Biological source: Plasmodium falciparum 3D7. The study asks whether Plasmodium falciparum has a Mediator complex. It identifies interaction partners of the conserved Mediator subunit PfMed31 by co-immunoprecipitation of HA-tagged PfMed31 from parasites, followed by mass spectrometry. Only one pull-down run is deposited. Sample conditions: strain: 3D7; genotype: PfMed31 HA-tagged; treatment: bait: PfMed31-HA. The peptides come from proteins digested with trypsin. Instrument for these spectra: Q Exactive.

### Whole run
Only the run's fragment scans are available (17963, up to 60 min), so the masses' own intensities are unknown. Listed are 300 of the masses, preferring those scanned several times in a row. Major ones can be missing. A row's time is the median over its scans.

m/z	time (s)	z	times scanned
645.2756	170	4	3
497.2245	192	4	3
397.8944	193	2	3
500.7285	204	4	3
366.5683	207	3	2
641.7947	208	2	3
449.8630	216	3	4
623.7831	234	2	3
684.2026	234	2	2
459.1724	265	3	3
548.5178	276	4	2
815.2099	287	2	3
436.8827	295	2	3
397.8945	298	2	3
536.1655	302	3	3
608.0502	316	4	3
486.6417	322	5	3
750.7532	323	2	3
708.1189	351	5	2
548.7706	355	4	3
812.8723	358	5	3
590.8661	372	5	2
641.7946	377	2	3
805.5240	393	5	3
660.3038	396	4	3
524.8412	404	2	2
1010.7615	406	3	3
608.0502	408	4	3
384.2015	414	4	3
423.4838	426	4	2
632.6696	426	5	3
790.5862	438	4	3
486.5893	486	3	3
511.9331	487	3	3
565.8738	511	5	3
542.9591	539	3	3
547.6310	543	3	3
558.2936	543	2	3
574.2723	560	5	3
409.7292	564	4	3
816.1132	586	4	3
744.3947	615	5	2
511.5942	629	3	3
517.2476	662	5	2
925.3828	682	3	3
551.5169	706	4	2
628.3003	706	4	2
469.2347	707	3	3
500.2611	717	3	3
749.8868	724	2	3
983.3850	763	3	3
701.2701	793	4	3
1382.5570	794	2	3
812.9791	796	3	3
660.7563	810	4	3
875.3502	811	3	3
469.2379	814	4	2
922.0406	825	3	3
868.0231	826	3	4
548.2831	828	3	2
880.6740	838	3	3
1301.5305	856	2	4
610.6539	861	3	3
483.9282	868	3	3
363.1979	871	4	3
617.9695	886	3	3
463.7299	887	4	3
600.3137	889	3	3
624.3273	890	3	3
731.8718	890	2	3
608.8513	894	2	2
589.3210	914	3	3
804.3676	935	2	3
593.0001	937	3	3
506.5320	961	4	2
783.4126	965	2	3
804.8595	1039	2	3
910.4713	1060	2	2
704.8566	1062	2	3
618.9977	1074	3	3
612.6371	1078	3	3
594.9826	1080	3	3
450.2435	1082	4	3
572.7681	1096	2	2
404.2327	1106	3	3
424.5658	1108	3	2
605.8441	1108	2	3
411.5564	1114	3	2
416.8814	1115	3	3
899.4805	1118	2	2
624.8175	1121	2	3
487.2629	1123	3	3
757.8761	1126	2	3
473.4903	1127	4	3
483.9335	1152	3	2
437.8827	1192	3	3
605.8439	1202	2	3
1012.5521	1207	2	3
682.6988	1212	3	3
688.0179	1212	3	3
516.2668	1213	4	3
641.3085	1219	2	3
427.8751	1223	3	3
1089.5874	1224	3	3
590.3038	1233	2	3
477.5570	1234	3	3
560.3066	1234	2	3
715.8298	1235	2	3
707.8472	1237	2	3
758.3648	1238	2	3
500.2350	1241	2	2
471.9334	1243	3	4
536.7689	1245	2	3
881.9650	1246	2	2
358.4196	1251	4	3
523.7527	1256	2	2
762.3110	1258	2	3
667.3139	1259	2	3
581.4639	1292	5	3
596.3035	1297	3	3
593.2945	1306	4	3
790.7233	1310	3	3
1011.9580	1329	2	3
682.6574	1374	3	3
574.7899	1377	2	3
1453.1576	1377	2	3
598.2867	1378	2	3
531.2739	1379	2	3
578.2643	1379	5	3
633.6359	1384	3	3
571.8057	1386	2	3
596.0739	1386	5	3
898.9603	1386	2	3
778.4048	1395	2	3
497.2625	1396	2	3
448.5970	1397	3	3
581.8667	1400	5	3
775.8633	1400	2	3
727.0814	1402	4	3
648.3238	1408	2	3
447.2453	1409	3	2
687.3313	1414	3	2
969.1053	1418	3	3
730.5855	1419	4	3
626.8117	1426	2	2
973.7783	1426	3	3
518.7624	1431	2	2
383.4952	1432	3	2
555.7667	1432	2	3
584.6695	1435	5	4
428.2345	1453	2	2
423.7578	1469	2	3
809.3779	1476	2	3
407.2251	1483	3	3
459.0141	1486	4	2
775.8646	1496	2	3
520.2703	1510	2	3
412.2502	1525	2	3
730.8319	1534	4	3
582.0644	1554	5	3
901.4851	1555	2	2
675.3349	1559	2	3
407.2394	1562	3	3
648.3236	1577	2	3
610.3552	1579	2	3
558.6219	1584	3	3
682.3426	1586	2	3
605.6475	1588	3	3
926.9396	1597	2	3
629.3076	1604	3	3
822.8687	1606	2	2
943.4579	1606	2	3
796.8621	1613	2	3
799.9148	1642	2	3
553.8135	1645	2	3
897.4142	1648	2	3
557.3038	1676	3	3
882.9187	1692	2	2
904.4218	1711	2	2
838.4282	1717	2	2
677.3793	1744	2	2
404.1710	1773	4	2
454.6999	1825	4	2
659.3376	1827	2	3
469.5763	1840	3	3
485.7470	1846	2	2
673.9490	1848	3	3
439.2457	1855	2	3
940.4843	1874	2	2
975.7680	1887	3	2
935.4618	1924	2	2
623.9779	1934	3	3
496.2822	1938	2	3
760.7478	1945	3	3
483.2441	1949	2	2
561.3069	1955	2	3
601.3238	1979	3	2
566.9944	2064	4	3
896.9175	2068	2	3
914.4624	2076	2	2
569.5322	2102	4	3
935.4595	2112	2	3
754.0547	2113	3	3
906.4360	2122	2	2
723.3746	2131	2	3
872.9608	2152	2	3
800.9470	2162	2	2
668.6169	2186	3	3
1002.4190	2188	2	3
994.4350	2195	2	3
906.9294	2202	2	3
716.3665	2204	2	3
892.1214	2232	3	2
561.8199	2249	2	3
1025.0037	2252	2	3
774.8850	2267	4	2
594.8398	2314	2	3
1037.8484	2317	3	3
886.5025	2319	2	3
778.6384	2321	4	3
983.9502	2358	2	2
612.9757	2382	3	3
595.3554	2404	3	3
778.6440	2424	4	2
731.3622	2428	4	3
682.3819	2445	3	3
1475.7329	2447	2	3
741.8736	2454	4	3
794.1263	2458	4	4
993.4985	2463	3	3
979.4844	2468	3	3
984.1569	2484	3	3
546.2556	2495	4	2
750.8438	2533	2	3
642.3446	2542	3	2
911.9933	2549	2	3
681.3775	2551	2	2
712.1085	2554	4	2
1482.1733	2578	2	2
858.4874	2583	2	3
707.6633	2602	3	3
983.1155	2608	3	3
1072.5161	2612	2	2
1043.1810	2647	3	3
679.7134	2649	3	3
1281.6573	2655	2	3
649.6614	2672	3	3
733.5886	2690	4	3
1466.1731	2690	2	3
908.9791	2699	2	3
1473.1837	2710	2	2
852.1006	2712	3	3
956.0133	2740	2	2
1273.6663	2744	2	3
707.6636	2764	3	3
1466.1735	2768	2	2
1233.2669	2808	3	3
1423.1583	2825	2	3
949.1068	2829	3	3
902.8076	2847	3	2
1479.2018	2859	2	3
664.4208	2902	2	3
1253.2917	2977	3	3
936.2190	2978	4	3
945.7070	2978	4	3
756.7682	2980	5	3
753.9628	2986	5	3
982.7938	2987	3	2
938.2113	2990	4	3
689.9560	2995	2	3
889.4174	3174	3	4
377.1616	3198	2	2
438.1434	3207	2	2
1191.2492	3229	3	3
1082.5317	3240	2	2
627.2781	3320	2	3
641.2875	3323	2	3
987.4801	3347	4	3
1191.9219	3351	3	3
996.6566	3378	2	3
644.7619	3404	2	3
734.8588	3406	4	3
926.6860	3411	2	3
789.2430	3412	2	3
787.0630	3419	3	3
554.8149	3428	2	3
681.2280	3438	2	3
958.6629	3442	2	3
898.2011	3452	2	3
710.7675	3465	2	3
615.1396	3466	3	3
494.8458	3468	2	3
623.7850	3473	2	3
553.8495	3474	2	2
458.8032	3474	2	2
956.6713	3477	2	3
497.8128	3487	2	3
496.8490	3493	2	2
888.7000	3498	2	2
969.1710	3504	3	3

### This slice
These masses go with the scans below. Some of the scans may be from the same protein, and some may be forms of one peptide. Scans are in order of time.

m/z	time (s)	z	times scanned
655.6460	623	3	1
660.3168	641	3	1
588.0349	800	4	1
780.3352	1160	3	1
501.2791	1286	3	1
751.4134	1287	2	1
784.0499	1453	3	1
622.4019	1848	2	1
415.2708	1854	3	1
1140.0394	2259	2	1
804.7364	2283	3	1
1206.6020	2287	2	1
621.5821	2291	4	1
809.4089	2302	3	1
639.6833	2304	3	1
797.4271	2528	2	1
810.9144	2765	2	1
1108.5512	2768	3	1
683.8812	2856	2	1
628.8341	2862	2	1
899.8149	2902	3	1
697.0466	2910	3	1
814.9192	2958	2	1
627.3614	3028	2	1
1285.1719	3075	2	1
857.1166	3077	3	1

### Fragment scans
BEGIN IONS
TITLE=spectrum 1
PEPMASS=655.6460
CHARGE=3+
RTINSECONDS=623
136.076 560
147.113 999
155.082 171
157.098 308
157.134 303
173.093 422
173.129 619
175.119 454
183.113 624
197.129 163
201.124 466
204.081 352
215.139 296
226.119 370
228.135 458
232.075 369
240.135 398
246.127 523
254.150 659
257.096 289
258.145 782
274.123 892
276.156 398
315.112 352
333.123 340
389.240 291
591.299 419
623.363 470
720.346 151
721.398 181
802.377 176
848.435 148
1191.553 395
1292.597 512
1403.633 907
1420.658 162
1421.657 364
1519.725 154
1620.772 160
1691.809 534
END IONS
Possible identities: {"LC[Carbamidomethyl]ATVQTNDNKESDIEK": 0.99}
From: Kinesin-8, putative (PF3D7_0319400, O97277)
Fragment annotation: y1 at 147.113, AT-18 internal at 155.082, AT internal at 173.093, TV-28 internal at 173.129, TV-18 internal at 183.113, TV internal at 201.124, C[Carbamidomethyl]A-28 internal at 204.081, VQ internal at 228.135, C[Carbamidomethyl]A internal at 232.075, a2 at 246.127, y2-18 at 258.145, b2 at 274.123, y2 at 276.156, C[Carbamidomethyl]AT-18 internal at 315.112, C[Carbamidomethyl]AT internal at 333.123, y3 at 389.240, y5 at 591.299, y6 at 720.346, y14-17(2+) at 802.377, y7 at 848.435, y10 at 1191.553, y11 at 1292.597, y12-17 at 1403.633, y12 at 1420.658, y13 at 1519.725, y14 at 1620.772, y15 at 1691.809

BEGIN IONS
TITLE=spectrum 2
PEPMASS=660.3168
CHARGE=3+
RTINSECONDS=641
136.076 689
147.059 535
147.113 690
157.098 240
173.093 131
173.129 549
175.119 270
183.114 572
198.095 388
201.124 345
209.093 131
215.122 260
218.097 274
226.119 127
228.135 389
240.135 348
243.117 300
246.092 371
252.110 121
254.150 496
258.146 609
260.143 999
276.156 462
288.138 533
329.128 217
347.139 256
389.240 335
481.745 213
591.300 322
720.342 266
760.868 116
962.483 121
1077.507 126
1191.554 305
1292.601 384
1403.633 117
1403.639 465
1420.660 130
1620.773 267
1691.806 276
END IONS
Compared with scan 1, the neutral mass is about 14.01 Da heavier. Shared peaks include scan 1's y3, y5, y6, y10, y11, y12, y14 and y15. Moved by the same mass: that scan's b2 to 288.138.
Possible identities: {"LC[Propionamide]ATVQTNDNKESDIEK": 0.75, "another sequence or form": 0.25}
From: Kinesin-8, putative (PF3D7_0319400, O97277), if the peptide is right
Fragment annotation: y1 at 147.113, AT internal at 173.093, TV-28 internal at 173.129, TV-18 internal at 183.114, TV internal at 201.124, C[Propionamide]A-28 internal at 218.097, VQ internal at 228.135, C[Propionamide]A internal at 246.092, y2-18 at 258.146, a2 at 260.143, y2 at 276.156, b2 at 288.138, C[Propionamide]AT-18 internal at 329.128, C[Propionamide]AT internal at 347.139, y3 at 389.240, y8(2+) at 481.745, y5 at 591.300, y6 at 720.342, y8 at 962.483, y9 at 1077.507, y10 at 1191.554, y11 at 1292.601, y12-17 at 1403.633, y12 at 1420.660, y14 at 1620.773, y15 at 1691.806

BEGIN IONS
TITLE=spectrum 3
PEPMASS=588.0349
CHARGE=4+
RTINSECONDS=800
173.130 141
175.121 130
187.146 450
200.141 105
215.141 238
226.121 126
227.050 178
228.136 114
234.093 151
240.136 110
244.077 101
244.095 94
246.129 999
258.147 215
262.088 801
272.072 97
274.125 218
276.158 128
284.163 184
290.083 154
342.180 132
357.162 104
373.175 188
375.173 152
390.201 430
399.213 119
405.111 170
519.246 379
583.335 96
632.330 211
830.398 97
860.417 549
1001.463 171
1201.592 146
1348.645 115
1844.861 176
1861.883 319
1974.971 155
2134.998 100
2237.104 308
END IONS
Possible identities: {"ITC[Carbamidomethyl]IC[Carbamidomethyl]EDKKNNINNLENEK": 0.99}
From: Mediator of RNA polymerase II transcription subunit 10, putative (PF3D7_0707600, Q8IC13)
Fragment annotation: a2 at 187.146, NI-28 internal at 200.141, b2 at 215.141, NI internal at 228.136, TC[Carbamidomethyl]-28 internal at 234.093, TC[Carbamidomethyl]-18 internal at 244.077, EN internal at 244.095, C[Carbamidomethyl]I-28 internal at 246.129, y2-18 at 258.147, TC[Carbamidomethyl] internal at 262.088, C[Carbamidomethyl]E-18 internal at 272.072, C[Carbamidomethyl]I internal at 274.125, y2 at 276.158, C[Carbamidomethyl]E internal at 290.083, NNI internal at 342.180, b3-18 at 357.162, y3-17 at 373.175, b3 at 375.173, y3 at 390.201, C[Carbamidomethyl]ED internal at 405.111, y4 at 519.246, y5 at 632.330, y7 at 860.417, y10 at 1201.592, y15-17 at 1844.861, y15 at 1861.883, y16 at 1974.971, y17 at 2134.998

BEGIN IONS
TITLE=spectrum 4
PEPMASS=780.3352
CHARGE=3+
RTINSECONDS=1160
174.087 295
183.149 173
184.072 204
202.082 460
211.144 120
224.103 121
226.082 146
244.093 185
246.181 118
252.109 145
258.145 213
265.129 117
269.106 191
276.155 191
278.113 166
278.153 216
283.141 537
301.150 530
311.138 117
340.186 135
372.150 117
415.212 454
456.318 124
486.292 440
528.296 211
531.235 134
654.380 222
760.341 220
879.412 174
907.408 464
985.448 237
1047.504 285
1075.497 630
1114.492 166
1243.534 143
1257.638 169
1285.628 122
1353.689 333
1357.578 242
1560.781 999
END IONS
Possible identities: {"NSVFYNEQNEENNNDIHMK": 0.99}
From: AP2 domain transcription factor AP2-O5, putative (PF3D7_1449500, Q8IKY0)
Fragment annotation: a2 at 174.087, b2-18 at 184.072, b2 at 202.082, y2 at 278.153, b3-18 at 283.141, b3 at 301.150, NEQ internal at 372.150, y3 at 415.212, y4 at 528.296, y8 at 985.448, y9 at 1114.492, y10 at 1243.534, y11 at 1357.578

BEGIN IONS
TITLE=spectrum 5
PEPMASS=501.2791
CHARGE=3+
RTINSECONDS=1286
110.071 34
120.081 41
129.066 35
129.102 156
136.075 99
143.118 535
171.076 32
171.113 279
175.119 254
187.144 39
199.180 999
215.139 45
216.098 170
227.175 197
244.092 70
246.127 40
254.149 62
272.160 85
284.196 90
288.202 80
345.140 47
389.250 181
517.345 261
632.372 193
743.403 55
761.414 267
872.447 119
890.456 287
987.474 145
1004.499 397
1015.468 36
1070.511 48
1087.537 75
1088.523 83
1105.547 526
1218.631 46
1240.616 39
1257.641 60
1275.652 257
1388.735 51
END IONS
Possible identities: {"LLGLTNEEDKTIR": 0.99}
From: Peroxiredoxin (PF3D7_1027300, Q8IJD0)
Fragment annotation: LG-28 internal at 143.118, LG internal at 171.113, y1 at 175.119, LT-28 internal at 187.144, a2 at 199.180, LT internal at 215.139, TN internal at 216.098, b2 at 227.175, NE internal at 244.092, GLT-18 internal at 254.149, GLT internal at 272.160, b3 at 284.196, y2 at 288.202, TNE internal at 345.140, y3 at 389.250, y4 at 517.345, y5 at 632.372, y6-18 at 743.403, y6 at 761.414, y7-18 at 872.447, y7 at 890.456, y8-17 at 987.474, y8 at 1004.499, y9-18 at 1087.537, y9-17 at 1088.523, y9 at 1105.547, y10 at 1218.631, y11-18 at 1257.641, y11 at 1275.652, y12 at 1388.735

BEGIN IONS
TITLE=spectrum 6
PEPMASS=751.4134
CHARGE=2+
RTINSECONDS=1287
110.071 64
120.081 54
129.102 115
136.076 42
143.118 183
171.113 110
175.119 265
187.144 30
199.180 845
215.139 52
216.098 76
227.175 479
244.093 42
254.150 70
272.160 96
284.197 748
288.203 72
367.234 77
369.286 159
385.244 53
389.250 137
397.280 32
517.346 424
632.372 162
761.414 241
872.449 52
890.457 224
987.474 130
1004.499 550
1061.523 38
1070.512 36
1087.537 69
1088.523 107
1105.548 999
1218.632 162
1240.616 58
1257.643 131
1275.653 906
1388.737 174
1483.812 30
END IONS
The same neutral mass as scan 5, at another charge and at about the same time. Shared peaks include that scan's y5, y6, y7, y8, y9, y10, y11 and y12.
Possible identities: {"LLGLTNEEDKTIR": 0.99}
From: Peroxiredoxin (PF3D7_1027300, Q8IJD0)
Fragment annotation: LG-28 internal at 143.118, LG internal at 171.113, y1 at 175.119, LT-28 internal at 187.144, a2 at 199.180, LT internal at 215.139, TN internal at 216.098, b2 at 227.175, NE internal at 244.093, GLT-18 internal at 254.150, GLT internal at 272.160, b3 at 284.197, y2 at 288.203, a4 at 369.286, LGLT internal at 385.244, y3 at 389.250, b4 at 397.280, y4 at 517.346, y5 at 632.372, y6 at 761.414, y7-18 at 872.449, y7 at 890.457, y8-17 at 987.474, y8 at 1004.499, y9-18 at 1087.537, y9-17 at 1088.523, y9 at 1105.548, y10 at 1218.632, y11-18 at 1257.643, y11 at 1275.653, y12 at 1388.737

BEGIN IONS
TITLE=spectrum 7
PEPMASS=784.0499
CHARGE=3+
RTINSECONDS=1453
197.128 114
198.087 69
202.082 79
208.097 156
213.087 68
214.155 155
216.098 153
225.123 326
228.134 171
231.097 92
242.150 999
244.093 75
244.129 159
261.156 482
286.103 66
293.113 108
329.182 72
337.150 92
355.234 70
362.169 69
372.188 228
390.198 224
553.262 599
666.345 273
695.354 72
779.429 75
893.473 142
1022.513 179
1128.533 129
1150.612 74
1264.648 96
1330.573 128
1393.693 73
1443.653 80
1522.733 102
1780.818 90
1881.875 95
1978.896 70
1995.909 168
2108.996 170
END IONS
Possible identities: {"IQINTEEEENKENIIYENK": 0.99}
From: Mediator of RNA polymerase II transcription subunit 10, putative (PF3D7_0707600, Q8IC13)
Fragment annotation: NT-18 internal at 198.087, TE-18 internal at 213.087, a2 at 214.155, NT internal at 216.098, b2-17 at 225.123, IN internal at 228.134, TE internal at 231.097, b2 at 242.150, EN internal at 244.093, y2-17 at 244.129, y2 at 261.156, YE internal at 293.113, INT internal at 329.182, b3 at 355.234, y3-18 at 372.188, y3 at 390.198, y4 at 553.262, y5 at 666.345, y6 at 779.429, y7 at 893.473, y8 at 1022.513, y9 at 1150.612, y10 at 1264.648, y11 at 1393.693, y12 at 1522.733, y14 at 1780.818, y15 at 1881.875, y16-17 at 1978.896, y16 at 1995.909, y17 at 2108.996

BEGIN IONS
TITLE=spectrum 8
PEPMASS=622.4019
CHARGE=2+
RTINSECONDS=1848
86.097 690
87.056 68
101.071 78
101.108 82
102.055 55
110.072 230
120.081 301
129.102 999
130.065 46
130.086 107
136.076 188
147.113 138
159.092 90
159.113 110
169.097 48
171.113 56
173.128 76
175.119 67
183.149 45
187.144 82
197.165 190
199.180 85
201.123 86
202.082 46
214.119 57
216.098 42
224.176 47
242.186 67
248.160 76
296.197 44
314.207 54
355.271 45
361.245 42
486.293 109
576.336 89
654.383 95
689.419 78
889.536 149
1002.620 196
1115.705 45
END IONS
Possible identities: {"KIISIISQLTK": 0.99}
From: Mediator of RNA polymerase II transcription subunit 10, putative (PF3D7_0707600, Q8IC13)
Fragment annotation: immonium L/I at 86.097, immonium Q at 101.071, a1 at 101.108, y1-18 at 129.102, y1-17 at 130.086, y1 at 147.113, b2-18 at 224.176, b2 at 242.186, y2 at 248.160, IIS-18 internal at 296.197, IIS internal at 314.207, b3 at 355.271, y3 at 361.245, y5 at 576.336, y6 at 689.419, y8 at 889.536, y9 at 1002.620, y10 at 1115.705

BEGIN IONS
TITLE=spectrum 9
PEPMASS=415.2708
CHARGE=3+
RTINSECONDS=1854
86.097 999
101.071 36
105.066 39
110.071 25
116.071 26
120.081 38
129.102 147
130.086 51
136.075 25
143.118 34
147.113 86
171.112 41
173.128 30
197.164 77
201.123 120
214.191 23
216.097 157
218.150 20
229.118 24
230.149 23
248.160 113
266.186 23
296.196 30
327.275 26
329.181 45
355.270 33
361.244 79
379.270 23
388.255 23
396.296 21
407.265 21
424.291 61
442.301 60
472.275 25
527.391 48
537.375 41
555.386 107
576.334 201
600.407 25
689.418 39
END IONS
Same neutral mass as scan 8, in a different charge state and at about the same time. The peaks in common include that scan's b3, y1, y2, y3, y5 and y6.
Possible identities: {"KIISIISQLTK": 0.99}
From: Mediator of RNA polymerase II transcription subunit 10, putative (PF3D7_0707600, Q8IC13)
Fragment annotation: immonium L/I at 86.097, immonium Q at 101.071, y2-17(2+) at 116.071, y1-18 at 129.102, y1-17 at 130.086, y1 at 147.113, IS-28 internal at 173.128, IS internal at 201.123, a2 at 214.191, SQ internal at 216.097, y2-18 at 230.149, y2 at 248.160, a3 at 327.275, ISQ internal at 329.181, b3 at 355.270, y3 at 361.244, b4-18 at 424.291, b4 at 442.301, y4-17 at 472.275, a5 at 527.391, b5-18 at 537.375, b5 at 555.386, y5 at 576.334, y6 at 689.418

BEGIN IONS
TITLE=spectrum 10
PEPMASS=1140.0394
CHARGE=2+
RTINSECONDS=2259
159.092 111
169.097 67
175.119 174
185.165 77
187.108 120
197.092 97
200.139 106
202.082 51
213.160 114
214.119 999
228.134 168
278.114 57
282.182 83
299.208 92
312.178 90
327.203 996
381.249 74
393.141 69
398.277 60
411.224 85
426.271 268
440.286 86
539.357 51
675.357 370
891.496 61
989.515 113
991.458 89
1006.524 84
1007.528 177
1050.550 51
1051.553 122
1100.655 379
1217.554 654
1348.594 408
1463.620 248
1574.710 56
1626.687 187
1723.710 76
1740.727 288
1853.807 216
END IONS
Possible identities: {"VNIVINYDMPENSDSYLHR": 0.99}
From: RNA helicase (PF3D7_0209800, Q9TY94)
Fragment annotation: y1 at 175.119, IV-28 internal at 185.165, b2-17 at 197.092, NI-28 internal at 200.139, NS internal at 202.082, IV internal at 213.160, b2 at 214.119, NI internal at 228.134, NY internal at 278.114, a3 at 299.208, y2 at 312.178, b3 at 327.203, NYD internal at 393.141, a4 at 398.277, b4 at 426.271, NIVI internal at 440.286, b5 at 539.357, y5 at 675.357, y8 at 991.458, y10 at 1217.554, y11 at 1348.594, y12 at 1463.620, y13 at 1626.687, y14-17 at 1723.710, y14 at 1740.727, y15 at 1853.807

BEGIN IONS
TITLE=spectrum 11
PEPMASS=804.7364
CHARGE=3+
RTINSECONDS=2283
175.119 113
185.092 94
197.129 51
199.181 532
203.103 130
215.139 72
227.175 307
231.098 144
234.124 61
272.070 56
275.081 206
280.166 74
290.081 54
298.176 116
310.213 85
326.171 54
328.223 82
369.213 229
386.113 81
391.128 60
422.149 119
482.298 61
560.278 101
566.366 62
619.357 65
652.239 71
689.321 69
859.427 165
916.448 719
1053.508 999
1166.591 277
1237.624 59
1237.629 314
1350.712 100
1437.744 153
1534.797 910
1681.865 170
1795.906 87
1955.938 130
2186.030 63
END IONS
Possible identities: {"LLTEC[Carbamidomethyl]NFPSIAIHGGLEQQER": 0.99}
From: RNA helicase (PF3D7_0209800, Q9TY94)
Fragment annotation: y1 at 175.119, PS internal at 185.092, LT-18 internal at 197.129, a2 at 199.181, TE-28 internal at 203.103, LT internal at 215.139, b2 at 227.175, TE internal at 231.098, EC[Carbamidomethyl]-18 internal at 272.070, C[Carbamidomethyl]N internal at 275.081, PSI-18 internal at 280.166, EC[Carbamidomethyl] internal at 290.081, PSI internal at 298.176, b3-18 at 310.213, b3 at 328.223, PSIA internal at 369.213, TEC[Carbamidomethyl] internal at 391.128, C[Carbamidomethyl]NF internal at 422.149, PSIAI internal at 482.298, y4 at 560.278, PSIAIH internal at 619.357, y5 at 689.321, y7 at 859.427, y8 at 916.448, y9 at 1053.508, y10 at 1166.591, y11 at 1237.629, y12 at 1350.712, y13 at 1437.744, y14 at 1534.797, y15 at 1681.865, y16 at 1795.906, y17 at 1955.938, y19 at 2186.030

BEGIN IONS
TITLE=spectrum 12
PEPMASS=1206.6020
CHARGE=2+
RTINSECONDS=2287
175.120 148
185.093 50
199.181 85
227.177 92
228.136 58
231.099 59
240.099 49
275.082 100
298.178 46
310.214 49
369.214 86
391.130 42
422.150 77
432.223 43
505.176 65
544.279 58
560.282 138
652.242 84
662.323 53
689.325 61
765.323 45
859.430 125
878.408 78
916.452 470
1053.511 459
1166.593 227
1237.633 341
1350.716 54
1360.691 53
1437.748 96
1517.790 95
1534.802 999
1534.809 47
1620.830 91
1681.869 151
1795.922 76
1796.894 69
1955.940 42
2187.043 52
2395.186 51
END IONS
The same neutral mass as scan 11, in a different charge state and at about the same time. The peaks in common include that scan's y10, y11, y12, y13, y14, y15, y16 and y17.
Possible identities: {"LLTEC[Carbamidomethyl]NFPSIAIHGGLEQQER": 0.99}
From: RNA helicase (PF3D7_0209800, Q9TY94)
Fragment annotation: y1 at 175.120, PS internal at 185.093, a2 at 199.181, b2 at 227.177, GGL internal at 228.136, TE internal at 231.099, C[Carbamidomethyl]N internal at 275.082, PSI internal at 298.178, b3-18 at 310.214, PSIA internal at 369.214, TEC[Carbamidomethyl] internal at 391.130, C[Carbamidomethyl]NF internal at 422.150, y3 at 432.223, TEC[Carbamidomethyl]N internal at 505.176, y4 at 560.282, y5 at 689.325, y7 at 859.430, b7 at 878.408, y8 at 916.452, y9 at 1053.511, y10 at 1166.593, y11 at 1237.633, y12 at 1350.716, y13 at 1437.748, y14-17 at 1517.790, y14 at 1534.802, y15 at 1681.869, y16 at 1795.922, y17 at 1955.940

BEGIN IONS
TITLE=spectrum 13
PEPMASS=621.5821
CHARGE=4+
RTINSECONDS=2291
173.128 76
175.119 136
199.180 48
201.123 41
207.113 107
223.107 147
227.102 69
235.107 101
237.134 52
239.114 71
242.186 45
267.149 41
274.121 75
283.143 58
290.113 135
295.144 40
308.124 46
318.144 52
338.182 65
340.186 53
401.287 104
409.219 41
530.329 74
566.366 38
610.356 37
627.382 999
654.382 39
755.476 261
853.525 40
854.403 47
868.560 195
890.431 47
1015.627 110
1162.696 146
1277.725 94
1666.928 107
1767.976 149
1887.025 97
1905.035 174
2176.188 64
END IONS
Possible identities: {"GSYATVHTGGFKDFFLKPELLR": 0.99}
From: RNA helicase (PF3D7_0209800, Q9TY94)
Fragment annotation: TV-28 internal at 173.128, y1 at 175.119, TV internal at 201.123, YA-28 internal at 207.113, PE internal at 227.102, YA internal at 235.107, VH internal at 237.134, HT internal at 239.114, LK internal at 242.186, FF-28 internal at 267.149, b3-18 at 290.113, FF internal at 295.144, b3 at 308.124, TVH internal at 338.182, PEL internal at 340.186, y3 at 401.287, ATVH internal at 409.219, y4 at 530.329, y5-17 at 610.356, y5 at 627.382, y6 at 755.476, y7 at 868.560, y8 at 1015.627, y9 at 1162.696, y10 at 1277.725, y14 at 1666.928, y15 at 1767.976, y16-18 at 1887.025, y16 at 1905.035, y19 at 2176.188

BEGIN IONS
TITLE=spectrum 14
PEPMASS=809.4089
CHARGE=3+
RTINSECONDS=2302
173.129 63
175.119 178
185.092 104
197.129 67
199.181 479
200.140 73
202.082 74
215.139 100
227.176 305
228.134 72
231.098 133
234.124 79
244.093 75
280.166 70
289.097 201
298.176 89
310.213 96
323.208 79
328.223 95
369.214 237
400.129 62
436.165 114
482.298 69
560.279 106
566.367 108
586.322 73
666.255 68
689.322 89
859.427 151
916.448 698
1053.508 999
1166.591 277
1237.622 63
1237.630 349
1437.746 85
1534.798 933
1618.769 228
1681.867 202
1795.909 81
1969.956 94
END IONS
Compared with scan 12, the neutral mass is about 14.02 Da heavier. Shared peaks include scan 12's y8, y9, y10, y11, y13, y14, y15 and y16. Moved by the same mass: that scan's y17 to 1969.956.
Possible identities: {"LLTEC[Propionamide]NFPSIAIHGGLEQQER": 0.90}
From: RNA helicase (PF3D7_0209800, Q9TY94)
Fragment annotation: y1 at 175.119, PS internal at 185.092, LT-18 internal at 197.129, a2 at 199.181, LT internal at 215.139, b2 at 227.176, GGL internal at 228.134, TE internal at 231.098, PSI-18 internal at 280.166, C[Propionamide]N internal at 289.097, PSI internal at 298.176, b3-18 at 310.213, b3 at 328.223, PSIA internal at 369.214, C[Propionamide]NF internal at 436.165, PSIAI internal at 482.298, y4 at 560.279, y5 at 689.322, y7 at 859.427, y8 at 916.448, y9 at 1053.508, y10 at 1166.591, y11 at 1237.630, y13 at 1437.746, y14 at 1534.798, y15 at 1681.867, y16 at 1795.909, y17 at 1969.956

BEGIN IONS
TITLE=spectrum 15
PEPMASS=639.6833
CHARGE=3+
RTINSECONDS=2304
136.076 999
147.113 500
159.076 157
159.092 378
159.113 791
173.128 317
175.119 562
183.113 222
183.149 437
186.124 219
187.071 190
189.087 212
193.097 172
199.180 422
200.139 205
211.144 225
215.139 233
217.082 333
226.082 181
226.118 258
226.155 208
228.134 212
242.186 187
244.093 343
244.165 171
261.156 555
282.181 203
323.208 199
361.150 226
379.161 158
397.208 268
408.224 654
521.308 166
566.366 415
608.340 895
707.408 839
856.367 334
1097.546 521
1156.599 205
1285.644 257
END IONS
Possible identities: {"IKPIGESEENIVSIFNK": 0.99}
From: Kinesin-8, putative (PF3D7_0319400, O97277)
Fragment annotation: y1 at 147.113, b2 at 242.186, y2 at 261.156, PIGE internal at 397.208, y3 at 408.224, y4 at 521.308, y5 at 608.340, y6 at 707.408, b10 at 1097.546

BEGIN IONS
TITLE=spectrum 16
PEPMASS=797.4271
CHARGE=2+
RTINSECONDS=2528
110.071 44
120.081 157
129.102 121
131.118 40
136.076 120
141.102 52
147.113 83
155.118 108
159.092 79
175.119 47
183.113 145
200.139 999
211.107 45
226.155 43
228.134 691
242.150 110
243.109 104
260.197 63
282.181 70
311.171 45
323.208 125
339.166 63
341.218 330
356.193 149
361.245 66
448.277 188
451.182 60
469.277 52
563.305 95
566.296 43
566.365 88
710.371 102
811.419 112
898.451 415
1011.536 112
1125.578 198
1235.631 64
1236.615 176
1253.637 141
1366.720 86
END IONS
Possible identities: {"NLIQNISTFDSTLK": 0.99}
From: Mediator of RNA polymerase II transcription subunit 10, putative (PF3D7_0707600, Q8IC13)
Fragment annotation: immonium F at 120.081, y1-18 at 129.102, y1 at 147.113, a2 at 200.139, b2-17 at 211.107, b2 at 228.134, IQ internal at 242.150, QN internal at 243.109, y2 at 260.197, b3-18 at 323.208, b3 at 341.218, IQN internal at 356.193, y3 at 361.245, y4 at 448.277, STFD internal at 451.182, b4 at 469.277, y5 at 563.305, b5-17 at 566.296, y6 at 710.371, y7 at 811.419, y8 at 898.451, y9 at 1011.536, y10 at 1125.578, y11-18 at 1235.631, y11-17 at 1236.615, y11 at 1253.637, y12 at 1366.720

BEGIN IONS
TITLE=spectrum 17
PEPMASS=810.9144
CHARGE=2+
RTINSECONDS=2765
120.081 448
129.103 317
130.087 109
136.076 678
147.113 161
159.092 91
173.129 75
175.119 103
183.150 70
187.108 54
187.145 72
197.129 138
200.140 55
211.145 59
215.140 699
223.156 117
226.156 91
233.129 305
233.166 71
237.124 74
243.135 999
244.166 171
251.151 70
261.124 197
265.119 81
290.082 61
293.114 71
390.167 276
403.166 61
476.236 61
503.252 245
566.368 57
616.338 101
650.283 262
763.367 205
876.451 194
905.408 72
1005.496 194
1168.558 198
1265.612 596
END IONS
Possible identities: {"LELPYELLC[Propionamide]DVDK": 0.90}
From: Peroxiredoxin (PF3D7_1027300, Q8IJD0)
Fragment annotation: y1-18 at 129.103, y1-17 at 130.087, immonium Y at 136.076, y1 at 147.113, LP-28 internal at 183.150, LP internal at 211.145, a2 at 215.140, PY-28 internal at 233.129, b2 at 243.135, PY internal at 261.124, YE-28 internal at 265.119, C[Propionamide]D internal at 290.082, YE internal at 293.114, PYE internal at 390.167, LC[Propionamide]D internal at 403.166, y4 at 476.236, y8(2+) at 503.252, b5 at 616.338, y5 at 650.283, y6 at 763.367, y7 at 876.451, y8 at 1005.496, y9 at 1168.558, y10 at 1265.612

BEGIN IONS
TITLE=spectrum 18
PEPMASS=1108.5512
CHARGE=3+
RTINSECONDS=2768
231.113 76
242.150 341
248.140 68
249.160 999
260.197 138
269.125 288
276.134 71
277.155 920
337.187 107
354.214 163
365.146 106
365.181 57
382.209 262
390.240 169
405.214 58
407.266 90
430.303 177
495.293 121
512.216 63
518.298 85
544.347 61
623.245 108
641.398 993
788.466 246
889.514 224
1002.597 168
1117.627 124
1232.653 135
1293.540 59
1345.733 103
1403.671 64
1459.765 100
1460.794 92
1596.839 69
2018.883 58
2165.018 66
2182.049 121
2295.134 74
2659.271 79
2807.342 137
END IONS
Possible identities: {"YLLQFSNYINENNNHNLDDITFPNGLIK": 0.99}
From: Mediator of RNA polymerase II transcription subunit 10, putative (PF3D7_0707600, Q8IC13)
Fragment annotation: LQ internal at 242.150, QF-28 internal at 248.140, a2 at 249.160, y2 at 260.197, PNG internal at 269.125, QF internal at 276.134, b2 at 277.155, SNY internal at 365.146, PNGL internal at 382.209, b3 at 390.240, y4 at 430.303, PNGLI internal at 495.293, FSNY internal at 512.216, b4 at 518.298, y5 at 544.347, y6 at 641.398, y7 at 788.466, y8 at 889.514, y9 at 1002.597, y10 at 1117.627, y11 at 1232.653, y12 at 1345.733, y24(2+) at 1403.671, y14 at 1596.839, y19-17 at 2165.018, y19 at 2182.049, y20 at 2295.134, y23 at 2659.271

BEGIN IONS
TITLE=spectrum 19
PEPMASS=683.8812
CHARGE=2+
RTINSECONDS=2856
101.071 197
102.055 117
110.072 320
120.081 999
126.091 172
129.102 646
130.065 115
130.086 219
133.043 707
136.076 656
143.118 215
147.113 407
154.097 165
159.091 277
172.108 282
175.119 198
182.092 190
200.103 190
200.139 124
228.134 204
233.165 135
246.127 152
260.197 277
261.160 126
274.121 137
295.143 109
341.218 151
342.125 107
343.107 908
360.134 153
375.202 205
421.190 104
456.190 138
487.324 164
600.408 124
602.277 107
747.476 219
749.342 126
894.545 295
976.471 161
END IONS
Possible identities: {"QAC[Carbamidomethyl]LFFLNILK": 0.99}
From: Alpha/beta hydrolase (PF3D7_1306200, Q8IEQ3)
Fragment annotation: a1 at 101.071, immonium F at 120.081, y1-18 at 129.102, y1-17 at 130.086, immonium C(cam) at 133.043, y1 at 147.113, a2 at 172.108, b2-18 at 182.092, b2 at 200.103, LN-28 internal at 200.139, LN internal at 228.134, LF-28 internal at 233.165, C[Carbamidomethyl]L-28 internal at 246.127, y2 at 260.197, LF internal at 261.160, C[Carbamidomethyl]L internal at 274.121, FF internal at 295.143, LNI internal at 341.218, b3-18 at 342.125, b3-17 at 343.107, b3 at 360.134, FLN internal at 375.202, C[Carbamidomethyl]LF internal at 421.190, b4-17 at 456.190, y4 at 487.324, y5 at 600.408, b5-18 at 602.277, y6 at 747.476, b6-18 at 749.342, y7 at 894.545, b8-18 at 976.471

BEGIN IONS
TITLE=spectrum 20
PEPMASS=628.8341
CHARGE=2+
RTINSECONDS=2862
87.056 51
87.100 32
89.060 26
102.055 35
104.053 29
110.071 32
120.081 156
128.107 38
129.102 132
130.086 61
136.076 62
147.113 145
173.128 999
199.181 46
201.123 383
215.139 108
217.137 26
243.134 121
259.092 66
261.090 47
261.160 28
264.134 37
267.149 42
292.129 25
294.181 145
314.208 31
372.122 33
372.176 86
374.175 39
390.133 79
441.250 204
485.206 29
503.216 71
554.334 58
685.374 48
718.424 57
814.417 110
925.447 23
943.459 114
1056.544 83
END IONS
Possible identities: {"SLLEEMIFFK": 0.99}
From: Kinesin-8, putative (PF3D7_0319400, O97277)
Fragment annotation: immonium E at 102.055, immonium M at 104.053, immonium F at 120.081, y1-18 at 129.102, y1-17 at 130.086, y1 at 147.113, a2 at 173.128, b2 at 201.123, LE-28 internal at 215.139, LE internal at 243.134, EE internal at 259.092, EM internal at 261.090, IF internal at 261.160, y2 at 294.181, b3 at 314.208, EEM-18 internal at 372.122, LEE internal at 372.176, EMI internal at 374.175, EEM internal at 390.133, y3 at 441.250, LEEM internal at 503.216, y4 at 554.334, y5 at 685.374, y6 at 814.417, y7-18 at 925.447, y7 at 943.459, y8 at 1056.544

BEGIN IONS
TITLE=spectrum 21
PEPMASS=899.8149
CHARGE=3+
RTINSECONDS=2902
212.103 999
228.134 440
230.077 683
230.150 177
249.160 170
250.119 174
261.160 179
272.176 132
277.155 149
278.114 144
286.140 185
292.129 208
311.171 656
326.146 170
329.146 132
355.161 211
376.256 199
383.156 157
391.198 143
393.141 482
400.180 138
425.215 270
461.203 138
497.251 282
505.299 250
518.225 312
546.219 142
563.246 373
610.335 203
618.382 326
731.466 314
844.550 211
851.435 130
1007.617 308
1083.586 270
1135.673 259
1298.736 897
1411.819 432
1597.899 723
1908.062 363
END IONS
Possible identities: {"AVDNYINPNVWIYQYLLLETKK": 0.99}
From: Mediator of RNA polymerase II transcription subunit 10, putative (PF3D7_0707600, Q8IC13)
Fragment annotation: NP internal at 212.103, IN internal at 228.134, DN internal at 230.077, TK internal at 230.150, YI-28 internal at 249.160, NY-28 internal at 250.119, YI internal at 277.155, NY internal at 278.114, b3 at 286.140, YQ internal at 292.129, PNV internal at 311.171, NPN internal at 326.146, VDN internal at 329.146, y3 at 376.256, b4-17 at 383.156, NYI internal at 391.198, DNY internal at 393.141, b4 at 400.180, NPNV internal at 425.215, PNVW internal at 497.251, y4 at 505.299, b5-17 at 546.219, b5 at 563.246, PNVWI internal at 610.335, y5 at 618.382, y6 at 731.466, y7 at 844.550, y8 at 1007.617, y9 at 1135.673, y10 at 1298.736, y11 at 1411.819, y12 at 1597.899, y15 at 1908.062

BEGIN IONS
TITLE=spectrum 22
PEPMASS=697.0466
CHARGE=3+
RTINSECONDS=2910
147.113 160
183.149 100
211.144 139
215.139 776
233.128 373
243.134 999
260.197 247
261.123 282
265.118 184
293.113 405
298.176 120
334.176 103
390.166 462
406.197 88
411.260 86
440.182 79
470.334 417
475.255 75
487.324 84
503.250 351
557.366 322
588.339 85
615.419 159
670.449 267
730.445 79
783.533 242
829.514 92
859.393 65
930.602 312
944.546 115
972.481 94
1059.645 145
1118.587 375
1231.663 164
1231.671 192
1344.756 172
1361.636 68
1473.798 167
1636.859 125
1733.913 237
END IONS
Relative to scan 17, this peptide measures about 468.30 Da heavier. The peaks in common include scan 17's b2 and y1. Moved by the same mass: that scan's y4 to 944.546 (y8 here), y5 to 1118.587 (y9 here), y6 to 1231.671 (y10 here), y7 to 1344.756 (y11 here), y8 to 1473.798 (y12 here).
Possible identities: {"LELPYELLC[Propionamide]DVDKNLLK": 0.90}
From: Peroxiredoxin (PF3D7_1027300, Q8IJD0)
Fragment annotation: y1 at 147.113, LP-28 internal at 183.149, LP internal at 211.144, a2 at 215.139, PY-28 internal at 233.128, b2 at 243.134, y2 at 260.197, PY internal at 261.123, YE-28 internal at 265.118, YE internal at 293.113, PYE internal at 390.166, YEL internal at 406.197, y4 at 487.324, ELPY internal at 503.250, y5 at 615.419, y6 at 730.445, y7 at 829.514, y8 at 944.546, y9 at 1118.587, y10 at 1231.671, y11 at 1344.756, y12 at 1473.798, y13 at 1636.859, y14 at 1733.913

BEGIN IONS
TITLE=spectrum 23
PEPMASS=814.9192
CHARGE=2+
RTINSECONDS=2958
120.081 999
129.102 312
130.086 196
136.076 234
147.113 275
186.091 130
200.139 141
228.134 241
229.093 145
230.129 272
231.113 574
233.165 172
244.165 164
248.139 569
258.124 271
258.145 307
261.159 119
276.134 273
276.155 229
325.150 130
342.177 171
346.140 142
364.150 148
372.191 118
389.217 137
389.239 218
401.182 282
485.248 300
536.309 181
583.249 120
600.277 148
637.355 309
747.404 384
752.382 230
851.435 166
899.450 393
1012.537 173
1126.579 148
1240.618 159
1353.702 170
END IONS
Possible identities: {"QFLNNLFDTFLEK": 0.99}
From: Kinesin-8, putative (PF3D7_0319400, O97277)
Fragment annotation: immonium F at 120.081, y1-18 at 129.102, y1-17 at 130.086, y1 at 147.113, LN-28 internal at 200.139, LN internal at 228.134, NN internal at 229.093, FL-28 internal at 233.165, a2 at 248.139, b2-18 at 258.124, y2-18 at 258.145, FL internal at 261.159, b2 at 276.134, y2 at 276.155, LNN internal at 342.177, FDT-18 internal at 346.140, FDT internal at 364.150, b3-17 at 372.191, b3 at 389.217, y3 at 389.239, b4-18 at 485.248, y4 at 536.309, b5-17 at 600.277, y5 at 637.355, y6 at 752.382, y7 at 899.450, y8 at 1012.537, y9 at 1126.579

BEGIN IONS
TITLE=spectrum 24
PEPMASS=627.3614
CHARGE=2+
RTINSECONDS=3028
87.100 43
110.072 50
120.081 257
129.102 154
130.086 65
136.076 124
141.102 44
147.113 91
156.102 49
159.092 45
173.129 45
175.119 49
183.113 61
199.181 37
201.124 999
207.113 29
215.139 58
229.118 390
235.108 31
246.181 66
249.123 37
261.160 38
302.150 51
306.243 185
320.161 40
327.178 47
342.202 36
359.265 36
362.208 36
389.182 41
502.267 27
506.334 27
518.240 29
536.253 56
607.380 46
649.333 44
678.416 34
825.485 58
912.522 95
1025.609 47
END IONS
Possible identities: {"DILSFATFLVK": 0.99}
From: leucine--tRNA ligase (PF3D7_0622800, C6KT64)
Fragment annotation: immonium F at 120.081, y1-18 at 129.102, y1-17 at 130.086, y1 at 147.113, a2 at 201.124, SF-28 internal at 207.113, b2 at 229.118, SF internal at 235.108, y2 at 246.181, TF internal at 249.123, FL internal at 261.160, FAT-18 internal at 302.150, FAT internal at 320.161, b3 at 342.202, y3 at 359.265, TFL internal at 362.208, y4 at 506.334, y5 at 607.380, y6 at 678.416, y7 at 825.485, y8 at 912.522, y9 at 1025.609

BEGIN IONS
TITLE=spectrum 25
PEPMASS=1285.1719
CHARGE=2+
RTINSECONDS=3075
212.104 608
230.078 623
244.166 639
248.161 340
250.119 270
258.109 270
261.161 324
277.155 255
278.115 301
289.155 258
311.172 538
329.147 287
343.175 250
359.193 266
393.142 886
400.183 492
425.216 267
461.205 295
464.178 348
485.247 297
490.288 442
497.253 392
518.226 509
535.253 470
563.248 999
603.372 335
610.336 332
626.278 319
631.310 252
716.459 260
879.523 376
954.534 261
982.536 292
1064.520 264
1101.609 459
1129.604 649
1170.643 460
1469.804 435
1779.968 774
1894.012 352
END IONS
Relative to scan 21, the neutral mass is about 128.09 Da lighter. Recurring here: scan 21's b4 and b5. Moved by the same mass: scan 21's y3 to 248.161 (y2 here), y5 to 490.288 (y4 here), y6 to 603.372 (y5 here), y7 to 716.459 (y6 here), y8 to 879.523 (y7 here).
Possible identities: {"AVDNYINPNVWIYQYLLLETK": 0.99}
From: Mediator of RNA polymerase II transcription subunit 10, putative (PF3D7_0707600, Q8IC13)
Fragment annotation: y2 at 248.161, PNV internal at 311.172, VDN internal at 329.147, y3-18 at 359.193, DNY internal at 393.142, b4 at 400.183, NPNV internal at 425.216, y4 at 490.288, PNVW internal at 497.253, a5 at 535.253, b5 at 563.248, y5 at 603.372, PNVWI internal at 610.336, y6 at 716.459, y7 at 879.523, y9 at 1170.643, y11 at 1469.804, y14 at 1779.968, y15 at 1894.012

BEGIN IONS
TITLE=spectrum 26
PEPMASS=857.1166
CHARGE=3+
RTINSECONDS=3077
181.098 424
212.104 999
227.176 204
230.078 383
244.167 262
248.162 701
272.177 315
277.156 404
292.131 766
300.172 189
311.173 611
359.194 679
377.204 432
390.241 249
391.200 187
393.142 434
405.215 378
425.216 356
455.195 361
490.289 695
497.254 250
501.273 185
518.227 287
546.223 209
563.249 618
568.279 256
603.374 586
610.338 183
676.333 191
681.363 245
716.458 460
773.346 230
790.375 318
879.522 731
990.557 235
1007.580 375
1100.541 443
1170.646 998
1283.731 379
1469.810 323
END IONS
Same neutral mass as scan 25, at another charge and at about the same time. Shared peaks include that scan's b5, y2, y4, y5, y6, y7, y9 and y11.
Possible identities: {"AVDNYINPNVWIYQYLLLETK": 0.99}
From: Mediator of RNA polymerase II transcription subunit 10, putative (PF3D7_0707600, Q8IC13)
Fragment annotation: NP internal at 212.104, LL internal at 227.176, DN internal at 230.078, y2 at 248.162, WI-28 internal at 272.177, YI internal at 277.156, YQ internal at 292.131, WI internal at 300.172, PNV internal at 311.173, y3-18 at 359.194, y3 at 377.204, YLL internal at 390.241, NYI internal at 391.200, DNY internal at 393.142, IYQ internal at 405.215, NPNV internal at 425.216, YQY internal at 455.195, y4 at 490.289, PNVW internal at 497.254, b5-17 at 546.223, b5 at 563.249, IYQY internal at 568.279, y5 at 603.374, PNVWI internal at 610.338, b6 at 676.333, y6 at 716.458, b7-17 at 773.346, b7 at 790.375, y7 at 879.522, y8-17 at 990.557, y8 at 1007.580, b10 at 1100.541, y9 at 1170.646, y10 at 1283.731, y11 at 1469.810

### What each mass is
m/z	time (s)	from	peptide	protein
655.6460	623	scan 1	LC[Carbamidomethyl]ATVQTNDNKESDIEK	Kinesin-8, putative (O97277)
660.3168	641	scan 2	LC[Propionamide]ATVQTNDNKESDIEK (uncertain)	Kinesin-8, putative (O97277), if the peptide is right
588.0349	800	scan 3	ITC[Carbamidomethyl]IC[Carbamidomethyl]EDKKNNINNLENEK	Mediator of RNA polymerase II transcription subunit 10, putative (Q8IC13)
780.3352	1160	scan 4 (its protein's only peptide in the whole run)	NSVFYNEQNEENNNDIHMK	AP2 domain transcription factor AP2-O5, putative (Q8IKY0) (rests on one peptide)
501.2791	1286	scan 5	LLGLTNEEDKTIR	Peroxiredoxin (Q8IJD0)
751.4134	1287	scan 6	LLGLTNEEDKTIR	Peroxiredoxin (Q8IJD0)
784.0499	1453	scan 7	IQINTEEEENKENIIYENK	Mediator of RNA polymerase II transcription subunit 10, putative (Q8IC13)
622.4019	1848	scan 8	KIISIISQLTK	Mediator of RNA polymerase II transcription subunit 10, putative (Q8IC13)
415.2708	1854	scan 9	KIISIISQLTK	Mediator of RNA polymerase II transcription subunit 10, putative (Q8IC13)
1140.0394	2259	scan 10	VNIVINYDMPENSDSYLHR	RNA helicase (Q9TY94)
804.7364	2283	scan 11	LLTEC[Carbamidomethyl]NFPSIAIHGGLEQQER	RNA helicase (Q9TY94)
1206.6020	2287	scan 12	LLTEC[Carbamidomethyl]NFPSIAIHGGLEQQER	RNA helicase (Q9TY94)
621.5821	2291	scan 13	GSYATVHTGGFKDFFLKPELLR	RNA helicase (Q9TY94)
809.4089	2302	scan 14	LLTEC[Propionamide]NFPSIAIHGGLEQQER	RNA helicase (Q9TY94)
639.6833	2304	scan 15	IKPIGESEENIVSIFNK	Kinesin-8, putative (O97277)
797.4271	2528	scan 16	NLIQNISTFDSTLK	Mediator of RNA polymerase II transcription subunit 10, putative (Q8IC13)
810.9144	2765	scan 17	LELPYELLC[Propionamide]DVDK	Peroxiredoxin (Q8IJD0)
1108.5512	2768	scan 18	YLLQFSNYINENNNHNLDDITFPNGLIK	Mediator of RNA polymerase II transcription subunit 10, putative (Q8IC13)
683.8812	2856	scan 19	QAC[Carbamidomethyl]LFFLNILK	Alpha/beta hydrolase (Q8IEQ3)
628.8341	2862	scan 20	SLLEEMIFFK	Kinesin-8, putative (O97277)
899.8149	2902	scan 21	AVDNYINPNVWIYQYLLLETKK	Mediator of RNA polymerase II transcription subunit 10, putative (Q8IC13)
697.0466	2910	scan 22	LELPYELLC[Propionamide]DVDKNLLK	Peroxiredoxin (Q8IJD0)
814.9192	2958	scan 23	QFLNNLFDTFLEK	Kinesin-8, putative (O97277)
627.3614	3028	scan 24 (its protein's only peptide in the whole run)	DILSFATFLVK	leucine--tRNA ligase (C6KT64) (rests on one peptide)
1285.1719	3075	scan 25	AVDNYINPNVWIYQYLLLETK	Mediator of RNA polymerase II transcription subunit 10, putative (Q8IC13)
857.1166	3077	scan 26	AVDNYINPNVWIYQYLLLETK	Mediator of RNA polymerase II transcription subunit 10, putative (Q8IC13)

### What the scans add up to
- Scans 1, 15, 20 and 23: 4 peptides of Kinesin-8, putative (PF3D7_0319400, O97277). These scans cover residues 427-443, 752-768, 860-872 and 889-898 of its 1363 residues. Scan 2 may belong here too.
- Scans 3, 7, 8, 9, 16, 18, 21, 25 and 26: 7 peptides of Mediator of RNA polymerase II transcription subunit 10, putative (PF3D7_0707600, Q8IC13). These scans cover residues 13-31, 73-102, 117-166 and 173-186 of its 244 residues.
- Scans 5, 6, 17 and 22: 3 peptides of Peroxiredoxin (PF3D7_1027300, Q8IJD0). These scans cover residues 95-124 of its 393 residues.
- Scans 10, 11, 12, 13 and 14: 3 peptides of RNA helicase (PF3D7_0209800, Q9TY94). These scans cover residues 47-68, 337-357 and 387-405 of its 457 residues.